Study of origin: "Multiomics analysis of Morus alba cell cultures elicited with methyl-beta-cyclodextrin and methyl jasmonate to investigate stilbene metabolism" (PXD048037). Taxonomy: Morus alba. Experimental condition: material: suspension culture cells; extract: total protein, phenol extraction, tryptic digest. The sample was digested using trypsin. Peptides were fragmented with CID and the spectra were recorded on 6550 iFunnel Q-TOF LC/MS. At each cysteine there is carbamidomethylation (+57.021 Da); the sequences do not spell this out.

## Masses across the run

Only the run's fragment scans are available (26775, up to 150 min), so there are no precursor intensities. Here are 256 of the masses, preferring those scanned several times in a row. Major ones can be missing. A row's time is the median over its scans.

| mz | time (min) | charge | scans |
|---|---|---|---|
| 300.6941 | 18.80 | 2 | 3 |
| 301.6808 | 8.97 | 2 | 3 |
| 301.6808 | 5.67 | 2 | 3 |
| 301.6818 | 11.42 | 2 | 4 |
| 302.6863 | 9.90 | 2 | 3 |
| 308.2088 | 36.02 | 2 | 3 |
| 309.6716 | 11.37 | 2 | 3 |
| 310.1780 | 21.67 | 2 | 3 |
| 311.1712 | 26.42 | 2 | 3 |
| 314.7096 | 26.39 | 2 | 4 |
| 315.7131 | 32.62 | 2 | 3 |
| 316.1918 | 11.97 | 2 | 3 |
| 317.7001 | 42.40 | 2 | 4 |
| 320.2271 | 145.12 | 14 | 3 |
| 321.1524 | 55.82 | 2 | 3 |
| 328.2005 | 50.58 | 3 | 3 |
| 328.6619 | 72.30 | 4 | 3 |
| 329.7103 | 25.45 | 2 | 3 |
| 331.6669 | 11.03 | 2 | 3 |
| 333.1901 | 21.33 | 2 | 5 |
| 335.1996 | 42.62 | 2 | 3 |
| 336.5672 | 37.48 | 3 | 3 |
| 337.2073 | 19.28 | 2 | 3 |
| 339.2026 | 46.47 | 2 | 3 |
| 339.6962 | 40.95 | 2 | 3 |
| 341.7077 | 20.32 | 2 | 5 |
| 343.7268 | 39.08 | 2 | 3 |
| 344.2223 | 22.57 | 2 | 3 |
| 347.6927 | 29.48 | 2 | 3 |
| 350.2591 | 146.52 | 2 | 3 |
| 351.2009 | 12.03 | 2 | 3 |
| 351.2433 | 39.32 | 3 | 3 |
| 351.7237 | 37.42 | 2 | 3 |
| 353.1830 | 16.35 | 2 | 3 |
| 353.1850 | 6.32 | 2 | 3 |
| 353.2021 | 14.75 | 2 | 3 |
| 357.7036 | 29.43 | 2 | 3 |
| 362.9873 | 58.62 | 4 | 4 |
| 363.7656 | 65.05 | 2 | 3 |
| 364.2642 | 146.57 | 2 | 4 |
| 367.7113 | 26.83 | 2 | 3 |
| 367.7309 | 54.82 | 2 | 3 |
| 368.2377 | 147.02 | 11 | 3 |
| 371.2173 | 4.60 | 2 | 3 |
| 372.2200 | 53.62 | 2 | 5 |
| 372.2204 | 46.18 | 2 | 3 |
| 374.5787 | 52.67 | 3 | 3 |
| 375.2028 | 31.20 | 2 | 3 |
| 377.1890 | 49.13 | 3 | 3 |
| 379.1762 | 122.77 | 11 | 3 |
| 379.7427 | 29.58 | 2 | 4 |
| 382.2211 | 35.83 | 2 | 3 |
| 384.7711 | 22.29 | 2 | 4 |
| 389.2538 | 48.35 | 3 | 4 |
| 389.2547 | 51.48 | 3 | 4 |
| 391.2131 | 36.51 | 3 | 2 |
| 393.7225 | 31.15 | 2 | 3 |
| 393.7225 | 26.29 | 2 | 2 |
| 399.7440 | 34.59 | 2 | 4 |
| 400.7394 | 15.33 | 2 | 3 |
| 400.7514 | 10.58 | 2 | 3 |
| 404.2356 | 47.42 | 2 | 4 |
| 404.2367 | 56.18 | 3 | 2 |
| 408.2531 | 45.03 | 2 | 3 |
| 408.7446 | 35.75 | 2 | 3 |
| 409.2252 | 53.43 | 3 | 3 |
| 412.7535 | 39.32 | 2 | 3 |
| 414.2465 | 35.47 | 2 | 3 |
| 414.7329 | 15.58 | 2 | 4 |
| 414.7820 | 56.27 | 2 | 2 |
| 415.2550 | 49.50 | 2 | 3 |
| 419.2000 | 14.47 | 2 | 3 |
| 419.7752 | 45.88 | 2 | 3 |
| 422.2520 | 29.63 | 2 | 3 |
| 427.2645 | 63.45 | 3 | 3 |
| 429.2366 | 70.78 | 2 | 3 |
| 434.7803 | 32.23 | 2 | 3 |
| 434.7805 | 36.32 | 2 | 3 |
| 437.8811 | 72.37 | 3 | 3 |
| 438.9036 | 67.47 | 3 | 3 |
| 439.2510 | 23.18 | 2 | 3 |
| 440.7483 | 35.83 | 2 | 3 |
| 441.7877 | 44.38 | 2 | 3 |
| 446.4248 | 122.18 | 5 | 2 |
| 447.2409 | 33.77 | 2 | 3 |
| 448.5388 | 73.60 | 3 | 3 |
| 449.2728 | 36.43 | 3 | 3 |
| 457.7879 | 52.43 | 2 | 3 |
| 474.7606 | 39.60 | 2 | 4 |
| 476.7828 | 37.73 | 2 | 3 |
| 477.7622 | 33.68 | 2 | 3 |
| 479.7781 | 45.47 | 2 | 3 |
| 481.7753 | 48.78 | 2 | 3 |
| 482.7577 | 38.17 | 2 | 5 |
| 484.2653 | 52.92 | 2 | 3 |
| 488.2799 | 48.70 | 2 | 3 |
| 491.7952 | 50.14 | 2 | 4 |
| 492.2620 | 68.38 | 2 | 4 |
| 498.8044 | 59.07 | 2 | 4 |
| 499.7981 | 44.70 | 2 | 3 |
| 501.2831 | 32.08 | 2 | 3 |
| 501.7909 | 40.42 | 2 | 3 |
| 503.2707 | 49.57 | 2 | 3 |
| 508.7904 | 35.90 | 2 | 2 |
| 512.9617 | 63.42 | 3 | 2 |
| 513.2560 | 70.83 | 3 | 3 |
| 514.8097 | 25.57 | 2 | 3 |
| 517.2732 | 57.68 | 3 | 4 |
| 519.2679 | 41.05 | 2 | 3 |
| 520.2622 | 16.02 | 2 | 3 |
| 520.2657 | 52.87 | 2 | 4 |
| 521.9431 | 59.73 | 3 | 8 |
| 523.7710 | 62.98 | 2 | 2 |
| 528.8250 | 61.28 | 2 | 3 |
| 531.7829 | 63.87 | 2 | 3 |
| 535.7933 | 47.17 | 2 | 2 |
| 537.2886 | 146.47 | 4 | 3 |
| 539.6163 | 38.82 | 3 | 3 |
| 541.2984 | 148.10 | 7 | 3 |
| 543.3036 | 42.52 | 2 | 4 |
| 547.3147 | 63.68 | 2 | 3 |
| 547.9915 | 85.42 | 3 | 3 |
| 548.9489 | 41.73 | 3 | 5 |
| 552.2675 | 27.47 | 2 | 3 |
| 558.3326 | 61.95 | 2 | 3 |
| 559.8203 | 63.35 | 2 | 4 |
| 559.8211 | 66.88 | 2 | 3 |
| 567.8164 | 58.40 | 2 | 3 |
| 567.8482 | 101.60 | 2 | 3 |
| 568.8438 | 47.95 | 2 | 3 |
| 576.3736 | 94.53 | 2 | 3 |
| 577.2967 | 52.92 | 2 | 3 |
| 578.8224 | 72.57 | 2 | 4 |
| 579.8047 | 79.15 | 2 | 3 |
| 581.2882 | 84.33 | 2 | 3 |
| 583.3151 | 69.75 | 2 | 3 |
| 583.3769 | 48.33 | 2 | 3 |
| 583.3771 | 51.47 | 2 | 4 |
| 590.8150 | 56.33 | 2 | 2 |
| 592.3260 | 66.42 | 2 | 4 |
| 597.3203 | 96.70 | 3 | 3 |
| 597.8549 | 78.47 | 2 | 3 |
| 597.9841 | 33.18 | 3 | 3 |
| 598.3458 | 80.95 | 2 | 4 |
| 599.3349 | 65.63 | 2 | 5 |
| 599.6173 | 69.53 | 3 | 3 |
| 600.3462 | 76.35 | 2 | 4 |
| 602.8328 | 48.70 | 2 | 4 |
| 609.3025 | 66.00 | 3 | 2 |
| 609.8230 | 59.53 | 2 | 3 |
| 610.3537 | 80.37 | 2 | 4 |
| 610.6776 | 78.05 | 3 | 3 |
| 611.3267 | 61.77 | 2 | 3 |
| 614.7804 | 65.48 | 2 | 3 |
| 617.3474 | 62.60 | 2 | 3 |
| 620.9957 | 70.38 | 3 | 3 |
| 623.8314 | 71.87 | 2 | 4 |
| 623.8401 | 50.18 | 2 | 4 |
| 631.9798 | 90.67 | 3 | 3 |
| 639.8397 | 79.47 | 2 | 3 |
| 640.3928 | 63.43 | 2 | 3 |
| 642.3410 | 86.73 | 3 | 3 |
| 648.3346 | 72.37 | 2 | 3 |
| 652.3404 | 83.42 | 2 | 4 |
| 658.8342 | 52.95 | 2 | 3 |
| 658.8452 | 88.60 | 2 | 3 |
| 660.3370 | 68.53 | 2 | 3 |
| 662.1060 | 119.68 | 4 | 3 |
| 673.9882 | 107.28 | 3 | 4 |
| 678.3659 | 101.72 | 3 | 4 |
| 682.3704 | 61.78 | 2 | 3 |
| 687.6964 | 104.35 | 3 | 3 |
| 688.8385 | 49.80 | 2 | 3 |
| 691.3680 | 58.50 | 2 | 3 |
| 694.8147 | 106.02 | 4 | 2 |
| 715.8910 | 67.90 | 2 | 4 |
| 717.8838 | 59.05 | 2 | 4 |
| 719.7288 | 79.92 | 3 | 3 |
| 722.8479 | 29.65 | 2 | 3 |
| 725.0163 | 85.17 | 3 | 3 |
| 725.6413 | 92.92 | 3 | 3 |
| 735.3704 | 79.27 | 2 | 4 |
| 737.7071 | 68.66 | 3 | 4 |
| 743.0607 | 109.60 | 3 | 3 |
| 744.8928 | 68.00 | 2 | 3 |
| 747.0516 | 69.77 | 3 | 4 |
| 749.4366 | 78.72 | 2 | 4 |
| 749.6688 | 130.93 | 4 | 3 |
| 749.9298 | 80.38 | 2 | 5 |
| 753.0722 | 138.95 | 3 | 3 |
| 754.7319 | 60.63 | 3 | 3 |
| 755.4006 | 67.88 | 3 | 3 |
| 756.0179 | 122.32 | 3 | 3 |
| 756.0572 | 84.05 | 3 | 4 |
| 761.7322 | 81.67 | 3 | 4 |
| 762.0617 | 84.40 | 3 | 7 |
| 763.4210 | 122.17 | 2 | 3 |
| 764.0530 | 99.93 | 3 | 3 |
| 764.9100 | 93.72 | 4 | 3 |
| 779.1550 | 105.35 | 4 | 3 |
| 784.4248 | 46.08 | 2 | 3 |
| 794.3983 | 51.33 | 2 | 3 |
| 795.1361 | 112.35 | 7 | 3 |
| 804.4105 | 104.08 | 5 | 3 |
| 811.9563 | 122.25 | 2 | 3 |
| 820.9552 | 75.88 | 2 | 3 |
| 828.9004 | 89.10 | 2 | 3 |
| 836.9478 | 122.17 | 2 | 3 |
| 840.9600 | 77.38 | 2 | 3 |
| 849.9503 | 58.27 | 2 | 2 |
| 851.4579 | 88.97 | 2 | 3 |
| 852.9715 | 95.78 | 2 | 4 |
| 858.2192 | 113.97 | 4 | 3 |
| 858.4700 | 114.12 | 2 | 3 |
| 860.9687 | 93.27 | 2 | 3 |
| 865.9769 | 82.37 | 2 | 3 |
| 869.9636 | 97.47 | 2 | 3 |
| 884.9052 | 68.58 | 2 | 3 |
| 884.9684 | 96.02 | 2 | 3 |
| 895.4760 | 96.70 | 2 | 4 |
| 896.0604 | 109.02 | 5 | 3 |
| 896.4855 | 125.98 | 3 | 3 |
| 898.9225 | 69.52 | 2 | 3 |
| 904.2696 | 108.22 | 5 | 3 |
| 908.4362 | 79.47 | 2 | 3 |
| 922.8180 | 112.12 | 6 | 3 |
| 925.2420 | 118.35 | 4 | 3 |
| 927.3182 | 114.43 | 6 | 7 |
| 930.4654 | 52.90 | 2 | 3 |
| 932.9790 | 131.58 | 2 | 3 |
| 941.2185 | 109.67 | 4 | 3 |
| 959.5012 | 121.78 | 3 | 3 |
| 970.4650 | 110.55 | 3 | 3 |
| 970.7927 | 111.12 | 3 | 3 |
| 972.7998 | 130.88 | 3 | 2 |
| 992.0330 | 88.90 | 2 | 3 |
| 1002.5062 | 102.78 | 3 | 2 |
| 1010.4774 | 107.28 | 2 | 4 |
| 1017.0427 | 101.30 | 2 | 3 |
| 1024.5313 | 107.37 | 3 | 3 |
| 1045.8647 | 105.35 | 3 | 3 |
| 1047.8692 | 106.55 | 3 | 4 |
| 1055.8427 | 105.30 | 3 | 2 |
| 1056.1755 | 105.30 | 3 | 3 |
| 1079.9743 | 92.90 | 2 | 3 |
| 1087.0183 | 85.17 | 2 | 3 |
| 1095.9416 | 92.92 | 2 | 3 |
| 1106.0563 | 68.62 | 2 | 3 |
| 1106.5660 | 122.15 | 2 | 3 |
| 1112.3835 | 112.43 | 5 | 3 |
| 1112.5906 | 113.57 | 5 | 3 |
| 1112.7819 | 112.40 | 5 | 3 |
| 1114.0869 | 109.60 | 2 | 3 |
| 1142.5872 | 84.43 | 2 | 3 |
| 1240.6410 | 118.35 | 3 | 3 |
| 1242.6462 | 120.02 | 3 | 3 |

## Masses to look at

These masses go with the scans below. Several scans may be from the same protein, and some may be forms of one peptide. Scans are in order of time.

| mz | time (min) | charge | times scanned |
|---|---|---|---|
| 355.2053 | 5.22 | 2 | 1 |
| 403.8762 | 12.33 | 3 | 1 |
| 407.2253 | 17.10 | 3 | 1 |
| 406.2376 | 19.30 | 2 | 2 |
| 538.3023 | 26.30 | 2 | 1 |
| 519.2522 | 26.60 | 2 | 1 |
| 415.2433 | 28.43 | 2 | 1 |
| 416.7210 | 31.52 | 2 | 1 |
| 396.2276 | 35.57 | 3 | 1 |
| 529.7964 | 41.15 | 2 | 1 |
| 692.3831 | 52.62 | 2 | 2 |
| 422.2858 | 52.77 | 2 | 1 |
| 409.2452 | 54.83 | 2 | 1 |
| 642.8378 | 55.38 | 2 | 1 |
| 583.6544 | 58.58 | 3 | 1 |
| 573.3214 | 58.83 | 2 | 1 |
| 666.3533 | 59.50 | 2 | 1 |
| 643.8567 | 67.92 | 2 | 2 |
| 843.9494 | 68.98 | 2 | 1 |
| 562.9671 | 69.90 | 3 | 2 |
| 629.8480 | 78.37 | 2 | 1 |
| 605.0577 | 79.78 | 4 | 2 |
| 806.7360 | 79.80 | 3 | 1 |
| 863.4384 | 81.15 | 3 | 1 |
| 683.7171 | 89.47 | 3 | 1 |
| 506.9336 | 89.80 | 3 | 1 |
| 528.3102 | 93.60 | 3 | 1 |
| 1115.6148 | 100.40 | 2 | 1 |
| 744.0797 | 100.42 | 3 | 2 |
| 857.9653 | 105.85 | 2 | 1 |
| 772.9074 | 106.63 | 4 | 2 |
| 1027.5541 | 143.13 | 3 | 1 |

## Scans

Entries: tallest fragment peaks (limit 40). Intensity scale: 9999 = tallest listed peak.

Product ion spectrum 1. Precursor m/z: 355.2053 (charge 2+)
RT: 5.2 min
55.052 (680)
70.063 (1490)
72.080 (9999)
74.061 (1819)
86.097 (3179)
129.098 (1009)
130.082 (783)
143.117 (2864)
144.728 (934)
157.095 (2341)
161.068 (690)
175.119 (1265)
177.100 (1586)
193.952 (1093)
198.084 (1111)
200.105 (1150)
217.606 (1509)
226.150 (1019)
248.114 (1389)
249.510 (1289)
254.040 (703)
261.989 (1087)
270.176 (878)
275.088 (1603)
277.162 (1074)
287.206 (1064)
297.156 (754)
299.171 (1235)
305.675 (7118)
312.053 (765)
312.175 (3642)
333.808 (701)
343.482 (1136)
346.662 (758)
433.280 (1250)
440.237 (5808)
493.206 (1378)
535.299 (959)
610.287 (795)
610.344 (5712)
Identified fragments: no ion series assigned
Suggested sequence: unknown

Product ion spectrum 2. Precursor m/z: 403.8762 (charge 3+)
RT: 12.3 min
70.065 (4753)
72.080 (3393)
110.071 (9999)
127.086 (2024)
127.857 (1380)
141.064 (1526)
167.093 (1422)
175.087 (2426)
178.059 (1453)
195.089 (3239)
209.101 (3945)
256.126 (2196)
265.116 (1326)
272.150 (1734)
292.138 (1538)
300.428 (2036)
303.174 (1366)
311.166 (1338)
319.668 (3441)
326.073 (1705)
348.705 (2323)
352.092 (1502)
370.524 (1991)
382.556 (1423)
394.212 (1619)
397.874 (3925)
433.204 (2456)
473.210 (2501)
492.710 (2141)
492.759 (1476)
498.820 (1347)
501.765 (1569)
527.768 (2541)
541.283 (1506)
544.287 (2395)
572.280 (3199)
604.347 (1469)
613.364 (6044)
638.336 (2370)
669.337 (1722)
Identified fragments: y3 +AGR = 303.174; y5 +HT = 541.283; y6 +P = 638.336; y6++ = 319.668; b2 +HA = 209.101; b4 +TY = 473.210; b5 +V = 572.280; b6 +P = 669.337; y10-H2O++ = 527.768; b3-H2O = 292.138; a5 = 544.287; prec-H2O+++ = 397.874; int. TY = 265.116; imm(P) = 70.065; imm(V) = 72.080; imm(H) = 110.071
Suggested sequence: HATYVPHTAGR
Confidence: confident, 99%

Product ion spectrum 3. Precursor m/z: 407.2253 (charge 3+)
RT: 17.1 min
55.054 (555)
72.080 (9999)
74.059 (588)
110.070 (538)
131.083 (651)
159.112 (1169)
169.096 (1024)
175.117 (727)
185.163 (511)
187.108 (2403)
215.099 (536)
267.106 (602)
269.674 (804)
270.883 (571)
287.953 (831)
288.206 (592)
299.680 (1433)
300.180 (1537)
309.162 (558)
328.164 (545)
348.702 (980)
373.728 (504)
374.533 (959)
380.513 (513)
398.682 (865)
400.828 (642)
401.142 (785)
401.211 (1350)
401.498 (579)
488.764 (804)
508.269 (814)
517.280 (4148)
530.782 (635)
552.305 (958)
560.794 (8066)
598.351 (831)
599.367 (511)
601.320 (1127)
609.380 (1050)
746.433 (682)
Identified fragments: y1 +R = 175.117; y2 +L = 288.206; y4++ +HI = 269.674; y5 +A = 609.380; y6 +H = 746.433; y6++ = 373.728; y8++ +TE = 488.764; y9++ +G = 517.280; y10++ +S = 560.794; b2 +VS = 187.108; y9-H2O++ = 508.269; b2-H2O = 169.096; a2 = 159.112; int. EH = 267.106; imm(V) = 72.080; imm(T) = 74.059; imm(H) = 110.070
Suggested sequence: VSGTEHAHILR
Confidence: confident, 99%

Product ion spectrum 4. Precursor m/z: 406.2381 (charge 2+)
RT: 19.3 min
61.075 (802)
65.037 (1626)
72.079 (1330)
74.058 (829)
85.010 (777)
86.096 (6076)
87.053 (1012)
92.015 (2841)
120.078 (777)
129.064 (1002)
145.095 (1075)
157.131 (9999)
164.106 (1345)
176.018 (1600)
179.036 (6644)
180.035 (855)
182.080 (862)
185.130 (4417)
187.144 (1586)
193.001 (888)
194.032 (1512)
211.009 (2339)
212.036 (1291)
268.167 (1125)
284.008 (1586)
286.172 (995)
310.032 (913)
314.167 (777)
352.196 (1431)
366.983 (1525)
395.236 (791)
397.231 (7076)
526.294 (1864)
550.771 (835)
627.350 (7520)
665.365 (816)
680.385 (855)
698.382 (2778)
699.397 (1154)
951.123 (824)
Identified fragments: y4 = 526.294; y5 +T = 627.350; y6 +A = 698.382; b2 +LA = 185.130; b3 +T = 286.172; b6 +LHE = 665.365; y6-H2O = 680.385; b3-H2O = 268.167; a2 = 157.131; prec-H2O++ = 397.231; int. TLH = 352.196; imm(L/I) = 86.096
Suggested sequence: LATLHEK
Confidence: fairly confident, 85%

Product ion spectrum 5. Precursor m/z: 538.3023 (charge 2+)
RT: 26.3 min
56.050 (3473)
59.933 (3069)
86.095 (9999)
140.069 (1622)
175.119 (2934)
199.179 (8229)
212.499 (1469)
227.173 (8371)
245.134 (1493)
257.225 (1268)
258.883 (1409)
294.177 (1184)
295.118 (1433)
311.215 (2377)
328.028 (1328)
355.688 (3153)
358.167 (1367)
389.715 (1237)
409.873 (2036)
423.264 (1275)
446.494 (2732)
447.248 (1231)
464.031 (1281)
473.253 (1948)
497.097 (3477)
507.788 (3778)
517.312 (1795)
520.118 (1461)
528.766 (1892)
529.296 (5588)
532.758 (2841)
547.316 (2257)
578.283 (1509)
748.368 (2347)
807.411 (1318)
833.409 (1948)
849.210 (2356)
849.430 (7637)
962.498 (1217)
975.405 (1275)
Identified fragments: y1 +R = 175.119; y6 = 748.368; y7 +T = 849.430; y8 +L = 962.498; b2 +LL = 227.173; a2 = 199.179; prec-H2O++ = 529.296; imm(L/I) = 86.095
Suggested sequence: LLTEMANKR
Confidence: doubtful, 35%
Alternatives: LLTLNCSVR (doubtful, 10%); ILTSDEKVK(+43.01) (doubtful, 10%)

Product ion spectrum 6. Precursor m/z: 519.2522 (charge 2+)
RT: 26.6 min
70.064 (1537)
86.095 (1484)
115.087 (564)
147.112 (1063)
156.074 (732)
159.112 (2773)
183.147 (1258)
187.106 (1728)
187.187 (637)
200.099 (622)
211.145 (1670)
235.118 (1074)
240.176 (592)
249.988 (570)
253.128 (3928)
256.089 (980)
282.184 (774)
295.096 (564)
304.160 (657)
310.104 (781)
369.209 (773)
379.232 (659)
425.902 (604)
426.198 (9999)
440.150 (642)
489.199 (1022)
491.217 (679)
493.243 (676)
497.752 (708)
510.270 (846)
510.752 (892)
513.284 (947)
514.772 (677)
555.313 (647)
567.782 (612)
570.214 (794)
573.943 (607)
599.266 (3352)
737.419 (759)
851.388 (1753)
Identified fragments: y1 +H = 156.074; y2 +P = 253.128; y5 +SDD = 570.214; y8 +PLA = 851.388; y8++ = 426.198; b2 +SV = 187.106; b6 = 555.313; y2-H2O = 235.118; b4-H2O = 379.232; a2 = 159.112; int. PL-CO = 183.147; int. PL = 211.145; int. PLAS = 369.209; int. PLASDD = 599.266; imm(P) = 70.064; imm(L/I) = 86.095
Suggested sequence: SVPLASDDPH
Confidence: confident, 99%

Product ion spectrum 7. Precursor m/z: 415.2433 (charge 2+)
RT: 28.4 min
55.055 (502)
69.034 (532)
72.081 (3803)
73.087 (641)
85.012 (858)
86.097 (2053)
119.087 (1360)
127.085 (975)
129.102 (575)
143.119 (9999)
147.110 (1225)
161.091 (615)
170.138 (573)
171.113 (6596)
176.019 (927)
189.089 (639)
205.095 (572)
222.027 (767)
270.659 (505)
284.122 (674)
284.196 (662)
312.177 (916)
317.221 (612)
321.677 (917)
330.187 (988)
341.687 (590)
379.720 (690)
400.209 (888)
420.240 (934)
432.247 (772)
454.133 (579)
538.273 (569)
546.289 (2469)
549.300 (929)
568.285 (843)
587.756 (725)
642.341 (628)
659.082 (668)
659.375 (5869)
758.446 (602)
Identified fragments: y1 +K = 147.110; y3 +GL = 317.221; y4 +D = 432.247; y5 +N = 546.289; y6 +I = 659.375; y6++ = 330.187; y7 +V = 758.446; y7++ = 379.720; b2 +AV = 171.113; b3 +I = 284.196; y1-H2O = 129.102; y6-NH3 = 642.341; y6-NH3++ = 321.677; a2 = 143.119; imm(V) = 72.081; imm(L/I) = 86.097
Suggested sequence: AVINDGLK
Confidence: confident, 99%

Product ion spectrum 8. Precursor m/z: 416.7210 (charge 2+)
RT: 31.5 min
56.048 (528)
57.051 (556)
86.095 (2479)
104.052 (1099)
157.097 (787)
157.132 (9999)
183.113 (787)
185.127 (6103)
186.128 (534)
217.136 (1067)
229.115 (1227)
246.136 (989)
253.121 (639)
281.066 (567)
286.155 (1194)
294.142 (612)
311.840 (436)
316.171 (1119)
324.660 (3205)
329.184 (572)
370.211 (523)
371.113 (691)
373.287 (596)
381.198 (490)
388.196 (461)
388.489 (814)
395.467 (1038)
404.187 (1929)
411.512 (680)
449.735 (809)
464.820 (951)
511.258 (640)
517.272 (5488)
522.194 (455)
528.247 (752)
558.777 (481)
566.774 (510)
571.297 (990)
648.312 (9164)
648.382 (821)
Identified fragments: y3 +NDR = 404.187; y4 +L = 517.272; y5 +M = 648.312; y5++ = 324.660; y6++ +L = 381.198; b2 +AL = 185.127; b3 +M = 316.171; a2 = 157.132; imm(L/I) = 86.095; imm(M) = 104.052; b2 M+1 = 186.128
Suggested sequence: ALMLNDR
Confidence: leaning, 80%

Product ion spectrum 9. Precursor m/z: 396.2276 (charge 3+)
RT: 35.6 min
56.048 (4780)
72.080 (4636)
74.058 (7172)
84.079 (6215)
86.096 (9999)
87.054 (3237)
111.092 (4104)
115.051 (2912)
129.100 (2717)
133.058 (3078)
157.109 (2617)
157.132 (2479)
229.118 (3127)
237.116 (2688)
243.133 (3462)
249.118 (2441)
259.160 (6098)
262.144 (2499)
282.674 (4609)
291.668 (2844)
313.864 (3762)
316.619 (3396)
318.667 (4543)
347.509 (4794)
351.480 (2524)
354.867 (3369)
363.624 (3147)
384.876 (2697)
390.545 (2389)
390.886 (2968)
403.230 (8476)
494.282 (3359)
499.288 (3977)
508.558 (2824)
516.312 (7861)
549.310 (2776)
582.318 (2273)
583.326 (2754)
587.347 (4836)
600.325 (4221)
Identified fragments: y3 +EVR = 403.230; y4 +L = 516.312; y5 +A = 587.347; b5 = 499.288; b6 +T = 600.325; y1-H2O = 157.109; b6-H2O = 582.318; b6-H2O++ = 291.668; imm(V) = 72.080; imm(L/I) = 86.096
Suggested sequence: KIGEATALEVR
Confidence: fairly confident, 90%

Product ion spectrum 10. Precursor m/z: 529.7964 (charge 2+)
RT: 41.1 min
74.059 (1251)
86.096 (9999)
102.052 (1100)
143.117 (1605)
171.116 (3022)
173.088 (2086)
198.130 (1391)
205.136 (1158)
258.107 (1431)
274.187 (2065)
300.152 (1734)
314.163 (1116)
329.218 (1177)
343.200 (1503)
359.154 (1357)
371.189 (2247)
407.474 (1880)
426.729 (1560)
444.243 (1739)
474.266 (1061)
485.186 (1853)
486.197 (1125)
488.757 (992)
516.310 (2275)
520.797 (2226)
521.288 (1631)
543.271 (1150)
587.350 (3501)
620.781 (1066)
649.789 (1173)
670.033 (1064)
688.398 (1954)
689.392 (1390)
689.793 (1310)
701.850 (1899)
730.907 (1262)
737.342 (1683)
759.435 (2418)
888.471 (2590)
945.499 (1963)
Identified fragments: y2 +VR = 274.187; y4 +LE = 516.310; y5 +A = 587.350; y6 +T = 688.398; y7 +A = 759.435; y8 +E = 888.471; y9 +G = 945.499; b2 +IG = 171.116; b3 +E = 300.152; b4 +A = 371.189; b6 +TA = 543.271; a2 = 143.117; prec-H2O++ = 520.797; prec-NH3++ = 521.288; int. GEA = 258.107; int. GEAT = 359.154; imm(T) = 74.059; imm(L/I) = 86.096
Suggested sequence: IGEATALEVR
Confidence: confident, 99%

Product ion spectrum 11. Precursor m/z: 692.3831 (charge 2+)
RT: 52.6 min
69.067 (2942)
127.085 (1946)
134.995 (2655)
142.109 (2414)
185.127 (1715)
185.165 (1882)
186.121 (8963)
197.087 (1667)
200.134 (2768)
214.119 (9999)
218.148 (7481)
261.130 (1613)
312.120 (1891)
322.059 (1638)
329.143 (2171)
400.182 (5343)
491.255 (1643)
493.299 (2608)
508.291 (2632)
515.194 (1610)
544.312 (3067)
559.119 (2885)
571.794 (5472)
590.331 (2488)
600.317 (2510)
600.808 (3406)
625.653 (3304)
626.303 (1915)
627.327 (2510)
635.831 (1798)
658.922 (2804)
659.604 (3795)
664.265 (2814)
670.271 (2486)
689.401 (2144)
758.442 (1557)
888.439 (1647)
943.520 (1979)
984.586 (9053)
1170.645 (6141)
Identified fragments: y5 = 491.255; y6 +V = 590.331; y7 +V = 689.401; y10 +PVV = 984.586; y12 +DA = 1170.645; b2 +NV = 214.119; b3 +D = 329.143; b4 +A = 400.182; b3-NH3 = 312.120; a2 = 186.121
Suggested sequence: NVDAPVVVVTGASR
Confidence: fairly confident, 90%

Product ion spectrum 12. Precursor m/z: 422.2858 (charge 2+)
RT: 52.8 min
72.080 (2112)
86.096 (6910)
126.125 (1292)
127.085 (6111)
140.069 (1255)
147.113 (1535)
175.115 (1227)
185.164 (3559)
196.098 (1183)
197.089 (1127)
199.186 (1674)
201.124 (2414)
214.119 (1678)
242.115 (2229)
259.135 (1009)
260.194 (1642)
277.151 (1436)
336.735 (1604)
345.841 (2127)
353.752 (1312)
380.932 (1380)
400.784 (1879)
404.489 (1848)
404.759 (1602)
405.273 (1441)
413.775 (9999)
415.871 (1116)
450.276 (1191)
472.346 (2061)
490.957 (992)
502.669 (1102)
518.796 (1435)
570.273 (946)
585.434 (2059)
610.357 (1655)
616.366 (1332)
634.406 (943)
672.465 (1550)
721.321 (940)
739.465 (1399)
Identified fragments: y1 +K = 147.113; y2 +L = 260.194; y4 +VL = 472.346; y5 +L = 585.434; y6 +S = 672.465; y6++ = 336.735; b2 +K(+43.01)S = 259.135; b2-NH3 = 242.115; prec-NH3++ = 413.775; int. SL = 201.124; imm(V) = 72.080; imm(L/I) = 86.096
Suggested sequence: K(+43.01)SLVLLK
Confidence: leaning, 70%
Alternatives: (+43.01)-KSLVLLK (doubtful, 15%)
Too few site-determining ions to place the modification firmly.

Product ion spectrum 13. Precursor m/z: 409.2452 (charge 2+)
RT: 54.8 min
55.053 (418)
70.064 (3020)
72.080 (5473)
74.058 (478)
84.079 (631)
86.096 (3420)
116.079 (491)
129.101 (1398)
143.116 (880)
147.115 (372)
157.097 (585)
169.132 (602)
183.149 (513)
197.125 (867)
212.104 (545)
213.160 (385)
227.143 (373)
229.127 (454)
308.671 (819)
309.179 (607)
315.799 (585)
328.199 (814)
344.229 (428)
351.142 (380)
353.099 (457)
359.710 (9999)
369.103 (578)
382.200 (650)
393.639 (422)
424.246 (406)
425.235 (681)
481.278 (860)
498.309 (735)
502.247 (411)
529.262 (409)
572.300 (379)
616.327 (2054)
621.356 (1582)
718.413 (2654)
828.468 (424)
Identified fragments: y1 +K = 147.115; y5 = 621.356; y6 +P = 718.413; y6++ = 359.710; b2 +VP = 197.125; b4 +ID = 425.235; y1-H2O = 129.101; a2 = 169.132; imm(P) = 70.064; imm(V) = 72.080; imm(K-NH3) = 84.079; imm(L/I) = 86.096
Suggested sequence: VPIDVFK
Confidence: fairly confident, 90%

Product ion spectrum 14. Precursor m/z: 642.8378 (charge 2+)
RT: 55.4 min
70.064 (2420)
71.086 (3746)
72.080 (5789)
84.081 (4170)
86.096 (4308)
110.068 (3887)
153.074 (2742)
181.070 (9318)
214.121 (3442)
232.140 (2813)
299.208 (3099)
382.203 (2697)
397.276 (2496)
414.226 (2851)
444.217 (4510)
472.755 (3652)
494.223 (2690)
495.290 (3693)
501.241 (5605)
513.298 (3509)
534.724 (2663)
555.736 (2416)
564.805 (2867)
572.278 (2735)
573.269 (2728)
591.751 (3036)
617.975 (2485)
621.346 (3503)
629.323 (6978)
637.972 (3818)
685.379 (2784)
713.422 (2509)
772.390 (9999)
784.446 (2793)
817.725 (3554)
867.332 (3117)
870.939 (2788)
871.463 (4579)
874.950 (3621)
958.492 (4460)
Identified fragments: no ion series assigned
Suggested sequence: not identified

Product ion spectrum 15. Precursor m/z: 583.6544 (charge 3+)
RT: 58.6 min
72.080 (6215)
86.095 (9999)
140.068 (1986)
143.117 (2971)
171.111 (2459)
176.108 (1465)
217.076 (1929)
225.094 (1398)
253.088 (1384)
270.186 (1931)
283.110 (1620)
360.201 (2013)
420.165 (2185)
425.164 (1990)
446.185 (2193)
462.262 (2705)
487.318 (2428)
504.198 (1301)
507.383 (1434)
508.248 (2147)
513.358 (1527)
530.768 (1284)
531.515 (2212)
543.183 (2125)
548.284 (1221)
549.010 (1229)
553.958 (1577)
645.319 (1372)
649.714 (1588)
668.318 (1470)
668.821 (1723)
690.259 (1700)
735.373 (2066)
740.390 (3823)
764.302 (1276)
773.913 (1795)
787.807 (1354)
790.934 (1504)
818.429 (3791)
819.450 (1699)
Identified fragments: no ion series assigned
Suggested sequence: unknown

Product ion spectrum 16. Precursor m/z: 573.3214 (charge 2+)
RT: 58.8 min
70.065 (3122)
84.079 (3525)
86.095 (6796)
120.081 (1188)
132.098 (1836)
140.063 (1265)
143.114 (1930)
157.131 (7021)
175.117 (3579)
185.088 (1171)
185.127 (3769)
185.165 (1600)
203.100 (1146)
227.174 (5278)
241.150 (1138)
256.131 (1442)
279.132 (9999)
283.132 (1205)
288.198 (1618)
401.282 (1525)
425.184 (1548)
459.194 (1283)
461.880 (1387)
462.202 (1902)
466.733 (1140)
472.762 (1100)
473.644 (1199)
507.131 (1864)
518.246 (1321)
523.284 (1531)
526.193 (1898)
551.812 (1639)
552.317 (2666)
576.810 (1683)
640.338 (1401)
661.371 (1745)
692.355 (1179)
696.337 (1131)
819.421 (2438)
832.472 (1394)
Identified fragments: y1 +R = 175.117; y2 +L = 288.198; y3 +L = 401.282; y5 +EM = 661.371; y6 +K(+43.01) = 832.472; b2 +AL = 185.127; a2 = 157.131; imm(L/I) = 86.095
Suggested sequence: ALEK(+43.01)EMLLR
Confidence: fairly confident, 90%

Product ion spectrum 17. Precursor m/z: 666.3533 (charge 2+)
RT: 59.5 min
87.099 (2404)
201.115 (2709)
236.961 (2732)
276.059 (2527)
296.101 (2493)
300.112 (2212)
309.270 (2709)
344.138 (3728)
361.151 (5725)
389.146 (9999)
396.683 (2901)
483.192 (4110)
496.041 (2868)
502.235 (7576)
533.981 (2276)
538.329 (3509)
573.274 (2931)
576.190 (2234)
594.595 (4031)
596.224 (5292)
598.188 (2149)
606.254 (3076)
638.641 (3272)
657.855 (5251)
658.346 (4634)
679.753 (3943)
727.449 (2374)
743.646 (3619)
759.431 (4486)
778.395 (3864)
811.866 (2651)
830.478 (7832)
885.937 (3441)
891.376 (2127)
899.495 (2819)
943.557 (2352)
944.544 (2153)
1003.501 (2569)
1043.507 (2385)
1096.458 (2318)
Identified fragments: y8 = 759.431; y9 +A = 830.478; y10 +I = 943.557; b2 +CD = 276.059; b3 +I = 389.146; b4 +I = 502.235; b5 +A = 573.274; b10 = 1043.507; a3 = 361.151
Suggested sequence: CDIIASGIVNAAK
Confidence: fairly confident, 90%

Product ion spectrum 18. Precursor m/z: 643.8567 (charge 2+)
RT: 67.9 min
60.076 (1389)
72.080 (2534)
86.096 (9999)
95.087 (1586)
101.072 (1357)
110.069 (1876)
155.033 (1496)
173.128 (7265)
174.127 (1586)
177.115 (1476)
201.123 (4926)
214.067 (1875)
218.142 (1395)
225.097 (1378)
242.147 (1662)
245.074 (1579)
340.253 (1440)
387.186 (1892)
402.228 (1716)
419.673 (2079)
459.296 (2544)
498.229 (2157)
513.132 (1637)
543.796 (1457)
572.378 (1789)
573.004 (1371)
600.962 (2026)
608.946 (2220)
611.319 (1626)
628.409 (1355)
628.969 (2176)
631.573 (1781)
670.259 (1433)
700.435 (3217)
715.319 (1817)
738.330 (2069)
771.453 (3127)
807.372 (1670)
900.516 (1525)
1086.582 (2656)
Identified fragments: y4 = 459.296; y5 +L = 572.378; y7 +GA = 700.435; y9 +EA = 900.516; y11 +AD = 1086.582; y11++ = 543.796; b2 +SI = 201.123; b4 +AD = 387.186; b8 = 715.319; b5-H2O = 498.229; a2 = 173.128; imm(L/I) = 86.096; imm(Q) = 101.072
Suggested sequence: SIADEAGALLQAK
Confidence: fairly confident, 90%

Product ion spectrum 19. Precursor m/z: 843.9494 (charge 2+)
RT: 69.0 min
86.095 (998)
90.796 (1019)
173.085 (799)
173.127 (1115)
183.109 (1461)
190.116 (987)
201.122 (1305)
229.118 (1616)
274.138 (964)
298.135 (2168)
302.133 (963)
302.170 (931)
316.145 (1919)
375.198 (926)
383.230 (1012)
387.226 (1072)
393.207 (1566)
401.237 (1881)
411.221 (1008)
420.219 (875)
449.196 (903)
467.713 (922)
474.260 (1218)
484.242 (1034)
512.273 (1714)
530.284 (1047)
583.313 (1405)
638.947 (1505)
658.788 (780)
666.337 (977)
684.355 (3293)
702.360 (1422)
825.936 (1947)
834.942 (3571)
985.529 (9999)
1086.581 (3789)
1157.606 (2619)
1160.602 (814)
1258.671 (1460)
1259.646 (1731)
Identified fragments: y3 +AER = 375.198; y4 +V = 474.260; y9 = 985.529; y10 +T = 1086.581; y11 +A = 1157.606; y12 +T = 1258.671; b2 +EV = 229.118; b3 +S = 316.145; b5 +LT = 530.284; b7 +AT = 702.360; b3-H2O = 298.135; b4-H2O = 411.221; b5-H2O = 512.273; b6-H2O = 583.313; b7-H2O = 684.355; a2 = 201.122; prec-H2O++ = 834.942; int. TAT = 274.138; int. TAE = 302.133; int. SLT = 302.170; int. ATPL = 383.230; int. LTAT = 387.226; int. VSLT = 401.237; imm(L/I) = 86.095
Suggested sequence: EVSLTATPLTAEVAER
Confidence: confident, 99%

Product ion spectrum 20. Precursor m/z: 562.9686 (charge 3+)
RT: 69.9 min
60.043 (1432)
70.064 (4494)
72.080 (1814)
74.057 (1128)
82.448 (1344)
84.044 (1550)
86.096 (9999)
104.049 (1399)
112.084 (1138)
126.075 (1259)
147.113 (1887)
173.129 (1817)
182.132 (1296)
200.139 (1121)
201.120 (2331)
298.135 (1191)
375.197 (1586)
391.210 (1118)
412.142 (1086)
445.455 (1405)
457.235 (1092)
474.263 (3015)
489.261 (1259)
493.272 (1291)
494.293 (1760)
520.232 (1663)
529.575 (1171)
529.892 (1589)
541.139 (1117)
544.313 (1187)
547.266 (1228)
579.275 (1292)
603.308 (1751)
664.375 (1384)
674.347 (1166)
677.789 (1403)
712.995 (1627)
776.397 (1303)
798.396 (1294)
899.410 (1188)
Identified fragments: y3 +AER = 375.197; y4 +V = 474.263; y5 +E = 603.308; y6 +A = 674.347; y9++ +PLT = 493.272; y4-NH3 = 457.235; b3-H2O = 298.135; a2 = 201.120; imm(S) = 60.043; imm(P) = 70.064; imm(V) = 72.080; imm(E-H2O) = 84.044; imm(L/I) = 86.096
Suggested sequence: EVSLTATPLTAEVAER
Confidence: fairly confident, 90%

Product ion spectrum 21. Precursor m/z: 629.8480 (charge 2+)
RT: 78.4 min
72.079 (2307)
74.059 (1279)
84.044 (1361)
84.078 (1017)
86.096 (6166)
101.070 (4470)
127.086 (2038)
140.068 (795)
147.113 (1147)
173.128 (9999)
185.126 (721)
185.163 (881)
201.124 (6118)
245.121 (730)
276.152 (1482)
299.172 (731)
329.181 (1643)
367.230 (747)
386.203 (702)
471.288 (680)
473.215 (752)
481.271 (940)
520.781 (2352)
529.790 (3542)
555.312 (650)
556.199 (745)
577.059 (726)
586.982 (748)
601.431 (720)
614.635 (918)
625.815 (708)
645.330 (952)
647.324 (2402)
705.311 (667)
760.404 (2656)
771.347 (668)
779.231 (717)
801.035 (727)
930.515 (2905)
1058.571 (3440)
Identified fragments: y1 +K = 147.113; y2 +E = 276.152; y5 +EEL = 647.324; y6 +I = 760.404; y8 +GL = 930.515; y9 +Q = 1058.571; y9++ = 529.790; b2 +TV = 201.124; b3 +Q = 329.181; b4 +G = 386.203; y9-H2O++ = 520.781; b5-H2O = 481.271; a1 = 74.059; a2 = 173.128; int. QGL = 299.172; imm(V) = 72.079; imm(E-H2O) = 84.044; imm(L/I) = 86.096; imm(Q) = 101.070
Suggested sequence: TVQGLIEELEK
Confidence: confident, 99%

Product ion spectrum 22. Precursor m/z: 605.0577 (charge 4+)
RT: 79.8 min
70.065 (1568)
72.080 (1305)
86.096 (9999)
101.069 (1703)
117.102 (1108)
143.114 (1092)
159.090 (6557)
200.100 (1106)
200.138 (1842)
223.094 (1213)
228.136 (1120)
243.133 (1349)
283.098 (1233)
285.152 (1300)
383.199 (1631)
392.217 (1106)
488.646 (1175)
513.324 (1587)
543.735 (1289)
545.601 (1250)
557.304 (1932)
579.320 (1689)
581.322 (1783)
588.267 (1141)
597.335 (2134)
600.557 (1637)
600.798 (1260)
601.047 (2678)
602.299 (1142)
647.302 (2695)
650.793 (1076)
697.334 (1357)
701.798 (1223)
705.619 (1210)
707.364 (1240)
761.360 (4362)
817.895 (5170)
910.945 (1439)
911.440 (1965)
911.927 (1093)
Identified fragments: y5 = 557.304; y11++ = 647.302; y13++ +EV = 761.360; y14++ +I = 817.895; y14+++ = 545.601; y15++ +W = 910.945; b2 +QA = 200.100; b6 = 597.335; b6-H2O = 579.320; prec-H2O++++ = 600.557; prec-NH3++++ = 600.798; int. NL-CO = 200.138; int. NL = 228.136; int. IE = 243.133; imm(P) = 70.065; imm(V) = 72.080; imm(L/I) = 86.096; imm(W) = 159.090; prec-NH3++++ M+1 = 601.047; y15++ M+1 = 911.440
Suggested sequence: QAVANLWIEVEAHHFDPNAQK
Confidence: fairly confident, 90%

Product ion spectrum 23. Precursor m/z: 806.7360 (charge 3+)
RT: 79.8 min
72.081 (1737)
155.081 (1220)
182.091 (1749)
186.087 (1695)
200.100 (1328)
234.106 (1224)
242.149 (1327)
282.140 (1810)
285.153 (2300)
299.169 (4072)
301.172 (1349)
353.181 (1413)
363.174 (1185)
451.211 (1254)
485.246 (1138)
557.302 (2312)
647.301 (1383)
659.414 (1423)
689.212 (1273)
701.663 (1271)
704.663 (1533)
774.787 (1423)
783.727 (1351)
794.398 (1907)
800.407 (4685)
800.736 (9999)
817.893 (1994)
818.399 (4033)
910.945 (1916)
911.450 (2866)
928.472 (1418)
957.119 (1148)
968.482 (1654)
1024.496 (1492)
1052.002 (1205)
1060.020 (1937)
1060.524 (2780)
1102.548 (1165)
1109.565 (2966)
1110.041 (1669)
Identified fragments: y5 = 557.302; y11++ = 647.301; y14++ +IEV = 817.893; y15++ +W = 910.945; y17++ +NL = 1024.496; y18++ +A = 1060.020; y19++ +V = 1109.565; b2 +QA = 200.100; b3 +V = 299.169; b2-H2O = 182.091; b3-NH3 = 282.140; b4-NH3 = 353.181; prec-H2O+++ = 800.407; prec-NH3+++ = 800.736; int. AN = 186.087; int. AVA = 242.149; int. VAN = 285.153; int. ANLW = 485.246; imm(V) = 72.081; y14++ M+1 = 818.399; y15++ M+1 = 911.450; y18++ M+1 = 1060.524
Suggested sequence: QAVANLWIEVEAHHFDPNAQK selected as M+1
Confidence: tentative, 60%
Alternatives: QAVAN(+0.98)LWIEVEAHHFDPNAQK (doubtful, 10%)
The 1 Da shift has two readings: isotope or deamidation.

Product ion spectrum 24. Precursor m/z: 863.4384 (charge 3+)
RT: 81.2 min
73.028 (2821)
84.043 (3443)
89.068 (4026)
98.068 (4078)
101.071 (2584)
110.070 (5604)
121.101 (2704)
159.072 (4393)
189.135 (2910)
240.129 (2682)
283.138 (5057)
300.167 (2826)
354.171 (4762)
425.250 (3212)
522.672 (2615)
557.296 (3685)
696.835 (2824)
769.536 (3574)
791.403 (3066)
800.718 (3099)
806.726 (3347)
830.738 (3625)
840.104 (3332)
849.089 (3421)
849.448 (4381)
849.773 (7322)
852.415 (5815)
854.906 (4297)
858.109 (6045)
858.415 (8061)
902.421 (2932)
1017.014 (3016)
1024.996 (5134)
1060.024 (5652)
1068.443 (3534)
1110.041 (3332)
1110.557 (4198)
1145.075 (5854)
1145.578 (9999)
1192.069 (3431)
Identified fragments: y5 = 557.296; y12++ = 696.835; y18++ = 1060.024; y20++ +AV = 1145.075; b2 +K(+43.01)Q = 300.167; y15-NH3++ = 902.421; b2-NH3 = 283.138; imm(E-H2O) = 84.043; imm(Q) = 101.071; imm(H) = 110.070; y20++ M+1 = 1145.578
Suggested sequence: K(+43.01)QAVANLWIEVEAHHFDPNAQK
Confidence: doubtful, 30%

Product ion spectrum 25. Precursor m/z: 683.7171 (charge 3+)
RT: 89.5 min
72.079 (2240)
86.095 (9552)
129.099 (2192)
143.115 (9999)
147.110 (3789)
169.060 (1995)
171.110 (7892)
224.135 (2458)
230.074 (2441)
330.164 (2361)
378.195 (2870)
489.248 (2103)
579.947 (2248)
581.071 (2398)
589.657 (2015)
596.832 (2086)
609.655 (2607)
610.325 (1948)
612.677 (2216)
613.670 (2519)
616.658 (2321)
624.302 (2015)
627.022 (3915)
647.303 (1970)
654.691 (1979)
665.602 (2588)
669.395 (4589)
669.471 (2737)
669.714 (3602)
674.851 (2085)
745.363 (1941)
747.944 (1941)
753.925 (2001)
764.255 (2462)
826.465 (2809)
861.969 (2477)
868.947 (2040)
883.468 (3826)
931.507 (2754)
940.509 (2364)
Identified fragments: no ion series assigned
Suggested sequence: not identified

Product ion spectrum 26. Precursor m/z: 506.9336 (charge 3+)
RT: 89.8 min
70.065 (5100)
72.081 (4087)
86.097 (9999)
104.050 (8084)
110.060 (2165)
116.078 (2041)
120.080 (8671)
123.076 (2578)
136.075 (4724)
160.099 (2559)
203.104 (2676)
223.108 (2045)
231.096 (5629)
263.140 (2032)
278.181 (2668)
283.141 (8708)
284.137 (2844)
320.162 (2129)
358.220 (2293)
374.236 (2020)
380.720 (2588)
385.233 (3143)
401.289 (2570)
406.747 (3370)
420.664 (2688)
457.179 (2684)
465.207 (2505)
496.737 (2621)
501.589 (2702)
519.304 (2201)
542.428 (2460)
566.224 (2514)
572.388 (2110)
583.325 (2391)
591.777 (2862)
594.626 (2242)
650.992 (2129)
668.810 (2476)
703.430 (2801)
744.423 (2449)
Identified fragments: y3 +LLR = 401.289; y4 +K(+43.01) = 572.388; y5 +M = 703.430; y4-NH3++ = 278.181; a2 = 283.141; imm(L/I) = 86.097; imm(M) = 104.050; imm(F) = 120.080; imm(Y) = 136.075
Suggested sequence: FYTEAFGMK(+43.01)LLR
Confidence: doubtful, 35%

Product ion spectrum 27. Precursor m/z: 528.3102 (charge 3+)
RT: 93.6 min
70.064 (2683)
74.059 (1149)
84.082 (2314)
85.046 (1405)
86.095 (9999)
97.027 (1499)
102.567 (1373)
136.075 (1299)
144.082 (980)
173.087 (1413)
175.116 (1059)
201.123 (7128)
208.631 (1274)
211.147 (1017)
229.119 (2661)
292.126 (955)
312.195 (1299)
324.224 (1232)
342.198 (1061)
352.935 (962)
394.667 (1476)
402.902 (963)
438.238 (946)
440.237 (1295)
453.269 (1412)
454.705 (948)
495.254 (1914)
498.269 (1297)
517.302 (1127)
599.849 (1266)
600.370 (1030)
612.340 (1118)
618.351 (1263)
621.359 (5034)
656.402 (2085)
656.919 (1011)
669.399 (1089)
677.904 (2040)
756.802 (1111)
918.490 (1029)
Identified fragments: y1 +R = 175.116; y3++ +QL = 208.631; y4 +T = 517.302; y5 +T = 618.351; y7 +EK(+43.01) = 918.490; y10++ +PLL = 621.359; y11++ +I = 677.904; b2 +DI = 229.119; b3 +I = 342.198; a2 = 201.123; int. IIP = 324.224; int. PLLE = 453.269; imm(P) = 70.064; imm(T) = 74.059; imm(L/I) = 86.095
Suggested sequence: DIIPLLEK(+43.01)TTQLR
Confidence: fairly confident, 85%

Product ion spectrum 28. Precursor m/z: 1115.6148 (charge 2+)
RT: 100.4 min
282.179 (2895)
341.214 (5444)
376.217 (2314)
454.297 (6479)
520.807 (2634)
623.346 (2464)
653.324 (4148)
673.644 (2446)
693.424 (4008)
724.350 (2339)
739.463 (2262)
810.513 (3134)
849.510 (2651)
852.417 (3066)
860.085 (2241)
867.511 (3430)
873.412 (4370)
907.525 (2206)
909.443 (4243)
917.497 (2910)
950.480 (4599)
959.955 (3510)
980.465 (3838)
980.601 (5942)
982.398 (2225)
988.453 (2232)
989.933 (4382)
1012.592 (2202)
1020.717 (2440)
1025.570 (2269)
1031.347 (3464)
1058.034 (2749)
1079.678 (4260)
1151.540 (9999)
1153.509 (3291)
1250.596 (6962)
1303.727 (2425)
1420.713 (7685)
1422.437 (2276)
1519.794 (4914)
Identified fragments: y4 = 376.217; y6 +NY = 653.324; y7 +A = 724.350; y8 +Q = 852.417; y9 +G = 909.443; y10 +A = 980.465; y12 +GN = 1151.540; y13 +V = 1250.596; y15 +GL = 1420.713; y16 +V = 1519.794; b3 +IIN = 341.214; b4 +I = 454.297; b8 = 810.513; b10 +GL = 980.601; b11 +V = 1079.678; b7-H2O = 693.424; b9-H2O = 849.510
Suggested sequence: IINIASVVGLVGNAGQANYSAAK
Confidence: confident, 99%

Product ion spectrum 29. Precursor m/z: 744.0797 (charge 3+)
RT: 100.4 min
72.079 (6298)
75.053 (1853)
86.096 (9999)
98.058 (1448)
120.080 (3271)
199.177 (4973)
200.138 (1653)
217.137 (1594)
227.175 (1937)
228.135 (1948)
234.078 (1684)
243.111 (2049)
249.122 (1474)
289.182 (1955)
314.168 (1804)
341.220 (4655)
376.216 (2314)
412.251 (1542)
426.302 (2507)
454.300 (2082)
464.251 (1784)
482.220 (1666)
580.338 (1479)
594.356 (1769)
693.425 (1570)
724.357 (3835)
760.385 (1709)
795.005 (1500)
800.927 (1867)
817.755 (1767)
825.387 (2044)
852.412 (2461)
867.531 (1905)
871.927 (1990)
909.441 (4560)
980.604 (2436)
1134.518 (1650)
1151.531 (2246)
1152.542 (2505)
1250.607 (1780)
The same neutral mass as scan 28, in a different charge state and at about the same time. Recurring here: scan 28's b4, b10, y4, y7, y8, y9, y12 and y13.
Identified fragments: y3 +AAK = 289.182; y4 +S = 376.216; y7 +ANY = 724.357; y8 +Q = 852.412; y9 +G = 909.441; y12 +GNA = 1151.531; y13 +V = 1250.607; y16++ +VGL = 760.385; b2 +II = 227.175; b3 +N = 341.220; b4 +I = 454.300; b9 = 867.531; b10 +L = 980.604; y2-H2O = 200.138; y10-NH3++ = 482.220; y12-NH3 = 1134.518; y17-H2O++ = 800.927; b6-H2O = 594.356; b7-H2O = 693.425; a2 = 199.177; a4 = 426.302; int. INIA = 412.251; imm(V) = 72.079; imm(L/I) = 86.096; y12 M+1 = 1152.542
Suggested sequence: IINIASVVGLVGNAGQANYSAAK
Confidence: confident, 99%

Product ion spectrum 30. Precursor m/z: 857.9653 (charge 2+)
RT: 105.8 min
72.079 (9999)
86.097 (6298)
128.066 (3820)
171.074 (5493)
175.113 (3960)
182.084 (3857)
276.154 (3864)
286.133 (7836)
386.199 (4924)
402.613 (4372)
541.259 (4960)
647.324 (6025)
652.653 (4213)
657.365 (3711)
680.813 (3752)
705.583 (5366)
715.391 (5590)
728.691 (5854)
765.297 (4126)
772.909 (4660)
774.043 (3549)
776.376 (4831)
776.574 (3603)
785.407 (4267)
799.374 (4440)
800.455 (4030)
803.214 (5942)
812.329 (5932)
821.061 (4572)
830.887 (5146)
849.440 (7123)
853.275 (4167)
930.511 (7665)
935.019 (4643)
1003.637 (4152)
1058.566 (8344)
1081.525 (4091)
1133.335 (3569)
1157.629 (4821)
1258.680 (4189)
Identified fragments: no ion series assigned
Suggested sequence: no peptide assigned

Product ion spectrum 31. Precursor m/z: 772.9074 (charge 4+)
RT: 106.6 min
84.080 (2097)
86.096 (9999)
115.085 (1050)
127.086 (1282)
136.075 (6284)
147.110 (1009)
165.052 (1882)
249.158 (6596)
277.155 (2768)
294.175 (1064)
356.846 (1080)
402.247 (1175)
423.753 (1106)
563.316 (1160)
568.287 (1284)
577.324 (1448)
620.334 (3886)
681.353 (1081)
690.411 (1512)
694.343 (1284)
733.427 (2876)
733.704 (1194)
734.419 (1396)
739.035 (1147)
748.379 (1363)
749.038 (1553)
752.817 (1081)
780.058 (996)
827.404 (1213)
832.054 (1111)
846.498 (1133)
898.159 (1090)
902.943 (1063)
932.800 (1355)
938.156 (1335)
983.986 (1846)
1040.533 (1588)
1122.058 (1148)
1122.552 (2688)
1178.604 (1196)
Identified fragments: y1 +K = 147.110; y5 = 563.316; y6 +G = 620.334; y7 +L = 733.427; y8 +L = 846.498; y8++ = 423.753; y26+++ = 938.156; b2 +YL = 277.155; b19++ = 1040.533; b20++ +Y = 1122.058; b20+++ = 748.379; b21++ +L = 1178.604; a2 = 249.158; imm(K-NH3) = 84.080; imm(L/I) = 86.096; imm(Y) = 136.075; b20++ M+1 = 1122.552
Suggested sequence: YLGGDSFTLADLHHLPTIQYLLGSSAK(+43.01)K
Confidence: doubtful, 35%

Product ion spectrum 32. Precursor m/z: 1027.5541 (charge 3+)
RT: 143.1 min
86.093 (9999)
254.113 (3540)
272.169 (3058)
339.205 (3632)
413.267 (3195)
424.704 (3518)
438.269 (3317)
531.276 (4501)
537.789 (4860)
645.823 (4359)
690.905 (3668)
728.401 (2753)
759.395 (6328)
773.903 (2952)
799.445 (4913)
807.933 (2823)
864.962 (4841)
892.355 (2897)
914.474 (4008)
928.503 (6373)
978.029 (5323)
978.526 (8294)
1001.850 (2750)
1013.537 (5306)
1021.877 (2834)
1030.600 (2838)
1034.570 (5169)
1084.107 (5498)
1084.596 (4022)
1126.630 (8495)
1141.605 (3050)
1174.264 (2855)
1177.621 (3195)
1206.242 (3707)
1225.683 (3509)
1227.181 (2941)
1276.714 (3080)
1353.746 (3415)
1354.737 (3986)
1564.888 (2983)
Identified fragments: y2 +PR = 272.169; y7 = 728.401; y8 +A = 799.445; y9 +D = 914.474; y10 +V = 1013.537; y11 +I = 1126.630; y12 +V = 1225.683; y13 +Q = 1353.746; b7++ = 424.704; b9++ +LL = 537.789; b11++ +TD = 645.823; b13++ +LN = 759.395; b14++ +P = 807.933; b16++ +IQ = 928.503; b17++ +V = 978.029; b18++ +I = 1034.570; b19++ +V = 1084.107; b20++ +D = 1141.605; y25-NH3++ = 1354.737; prec-NH3+++ = 1021.877; int. PIQ = 339.205; int. LNPI = 438.269; imm(L/I) = 86.093; b17++ M+1 = 978.526
Suggested sequence: HAM(+15.99)EIIHLLTDLNPIQVIVDAVVNSGPR
Confidence: fairly confident, 90%

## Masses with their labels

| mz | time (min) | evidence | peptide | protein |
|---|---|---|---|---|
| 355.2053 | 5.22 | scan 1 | unassigned | - |
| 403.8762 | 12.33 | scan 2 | HATYVPHTAGR | 40S ribosomal protein S5 (W9RQK6) |
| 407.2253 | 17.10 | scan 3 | VSGTEHAHILR | Sucrose synthase (W9QMM2) |
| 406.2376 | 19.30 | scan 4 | LATLHEK | glutathione transferase (W9QWQ9) |
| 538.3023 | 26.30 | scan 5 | LLTEMANKR (only a guess) | - |
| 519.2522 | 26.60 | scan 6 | SVPLASDDPH | Sucrose synthase (W9QMM2) |
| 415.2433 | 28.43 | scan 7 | AVINDGLK | 3-hydroxybutyryl-CoA dehydratase (W9S3Z6) |
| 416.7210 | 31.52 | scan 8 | ALMLNDR (uncertain) | Sucrose synthase (W9QMM2), if the peptide is right |
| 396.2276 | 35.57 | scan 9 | KIGEATALEVR | beta-glucosidase (W9RE06) |
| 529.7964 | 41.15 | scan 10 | IGEATALEVR | beta-glucosidase (W9RE06) |
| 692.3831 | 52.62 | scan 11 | NVDAPVVVVTGASR | 3-oxoacyl-[acyl-carrier-protein] reductase (W9RYU2) |
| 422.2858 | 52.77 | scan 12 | K(+43.01)SLVLLK (site uncertain) | beta-glucosidase (W9RE06) |
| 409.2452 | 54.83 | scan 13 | VPIDVFK | Succinate--CoA ligase [ADP-forming] subunit beta, mitochondrial (W9R0G6) |
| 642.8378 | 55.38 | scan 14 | unassigned | - |
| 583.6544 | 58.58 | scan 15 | unassigned | - |
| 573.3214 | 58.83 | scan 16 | ALEK(+43.01)EMLLR | Sucrose synthase (W9QMM2) |
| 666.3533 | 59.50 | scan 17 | CDIIASGIVNAAK | Succinate--CoA ligase [ADP-forming] subunit beta, mitochondrial (W9R0G6) |
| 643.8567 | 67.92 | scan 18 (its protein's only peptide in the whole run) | SIADEAGALLQAK | Putative prefoldin subunit 5 (W9QRI5) (rests on one peptide) |
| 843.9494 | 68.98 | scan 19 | EVSLTATPLTAEVAER | 3-hydroxybutyryl-CoA dehydratase (W9S3Z6) |
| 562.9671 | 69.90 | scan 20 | EVSLTATPLTAEVAER | 3-hydroxybutyryl-CoA dehydratase (W9S3Z6) |
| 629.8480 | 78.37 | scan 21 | TVQGLIEELEK | RuBisCO large subunit-binding protein subunit alpha (W9SAI5) |
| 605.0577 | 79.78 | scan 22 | QAVANLWIEVEAHHFDPNAQK | glutathione transferase (W9QWQ9) |
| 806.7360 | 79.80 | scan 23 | QAVANLWIEVEAHHFDPNAQK selected as M+1 (uncertain) | glutathione transferase (W9QWQ9), if the peptide is right |
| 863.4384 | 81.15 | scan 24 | K(+43.01)QAVANLWIEVEAHHFDPNAQK (only a guess) | glutathione transferase (W9QWQ9), if the peptide is right |
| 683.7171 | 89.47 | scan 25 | unassigned | - |
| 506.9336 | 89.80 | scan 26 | FYTEAFGMK(+43.01)LLR (only a guess) | Lactoylglutathione lyase (W9R364), if the peptide is right |
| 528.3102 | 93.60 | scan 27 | DIIPLLEK(+43.01)TTQLR | RuBisCO large subunit-binding protein subunit alpha (W9SAI5) |
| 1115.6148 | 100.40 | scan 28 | IINIASVVGLVGNAGQANYSAAK | 3-oxoacyl-[acyl-carrier-protein] reductase (W9RYU2) |
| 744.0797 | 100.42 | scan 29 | IINIASVVGLVGNAGQANYSAAK | 3-oxoacyl-[acyl-carrier-protein] reductase (W9RYU2) |
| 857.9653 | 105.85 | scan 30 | unassigned | - |
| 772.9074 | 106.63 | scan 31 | YLGGDSFTLADLHHLPTIQYLLGSSAK(+43.01)K (only a guess) | glutathione transferase (W9QWQ9), if the peptide is right |
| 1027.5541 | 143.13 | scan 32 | HAM(+15.99)EIIHLLTDLNPIQVIVDAVVNSGPR | 40S ribosomal protein S5 (W9RQK6) |

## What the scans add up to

- Scans 2 and 32: 2 peptides of 40S ribosomal protein S5 (L484_012437, W9RQK6, Morus notabilis). These scans cover residues 45-55 and 95-122 of its 204 residues.
- Scans 3, 6 and 16: 3 peptides of Sucrose synthase (L484_011123, W9QMM2, Morus notabilis). These scans cover residues 217-225, 259-269 and 705-714 of its 714 residues. Scan 8 may belong here too.
- Scans 4 and 22: 2 peptides of glutathione transferase (L484_009075, W9QWQ9, Morus notabilis). These scans cover residues 19-25 and 94-114 of its 223 residues. Scans 23, 24 and 31 may belong here too.
- Scans 7, 19 and 20: 2 peptides of 3-hydroxybutyryl-CoA dehydratase (L484_009255, W9S3Z6, Morus notabilis). These scans cover residues 139-154 and 191-198 of its 243 residues.
- Scans 9, 10 and 12: 3 peptides of beta-glucosidase (L484_009351, W9RE06, Morus notabilis). These scans cover residues 143-153 and 404-410 of its 620 residues.
- Scans 11, 28 and 29: 2 peptides of 3-oxoacyl-[acyl-carrier-protein] reductase (L484_006908, W9RYU2, Morus notabilis). These scans cover residues 74-87 and 209-231 of its 320 residues.
- Scans 13 and 17: 2 peptides of Succinate--CoA ligase [ADP-forming] subunit beta, mitochondrial (L484_005931, W9R0G6, Morus notabilis). These scans cover residues 182-188 and 360-372 of its 422 residues.
- Scans 21 and 27: 2 peptides of RuBisCO large subunit-binding protein subunit alpha (L484_007494, W9SAI5, Morus notabilis). These scans cover residues 166-176 and 275-287 of its 585 residues.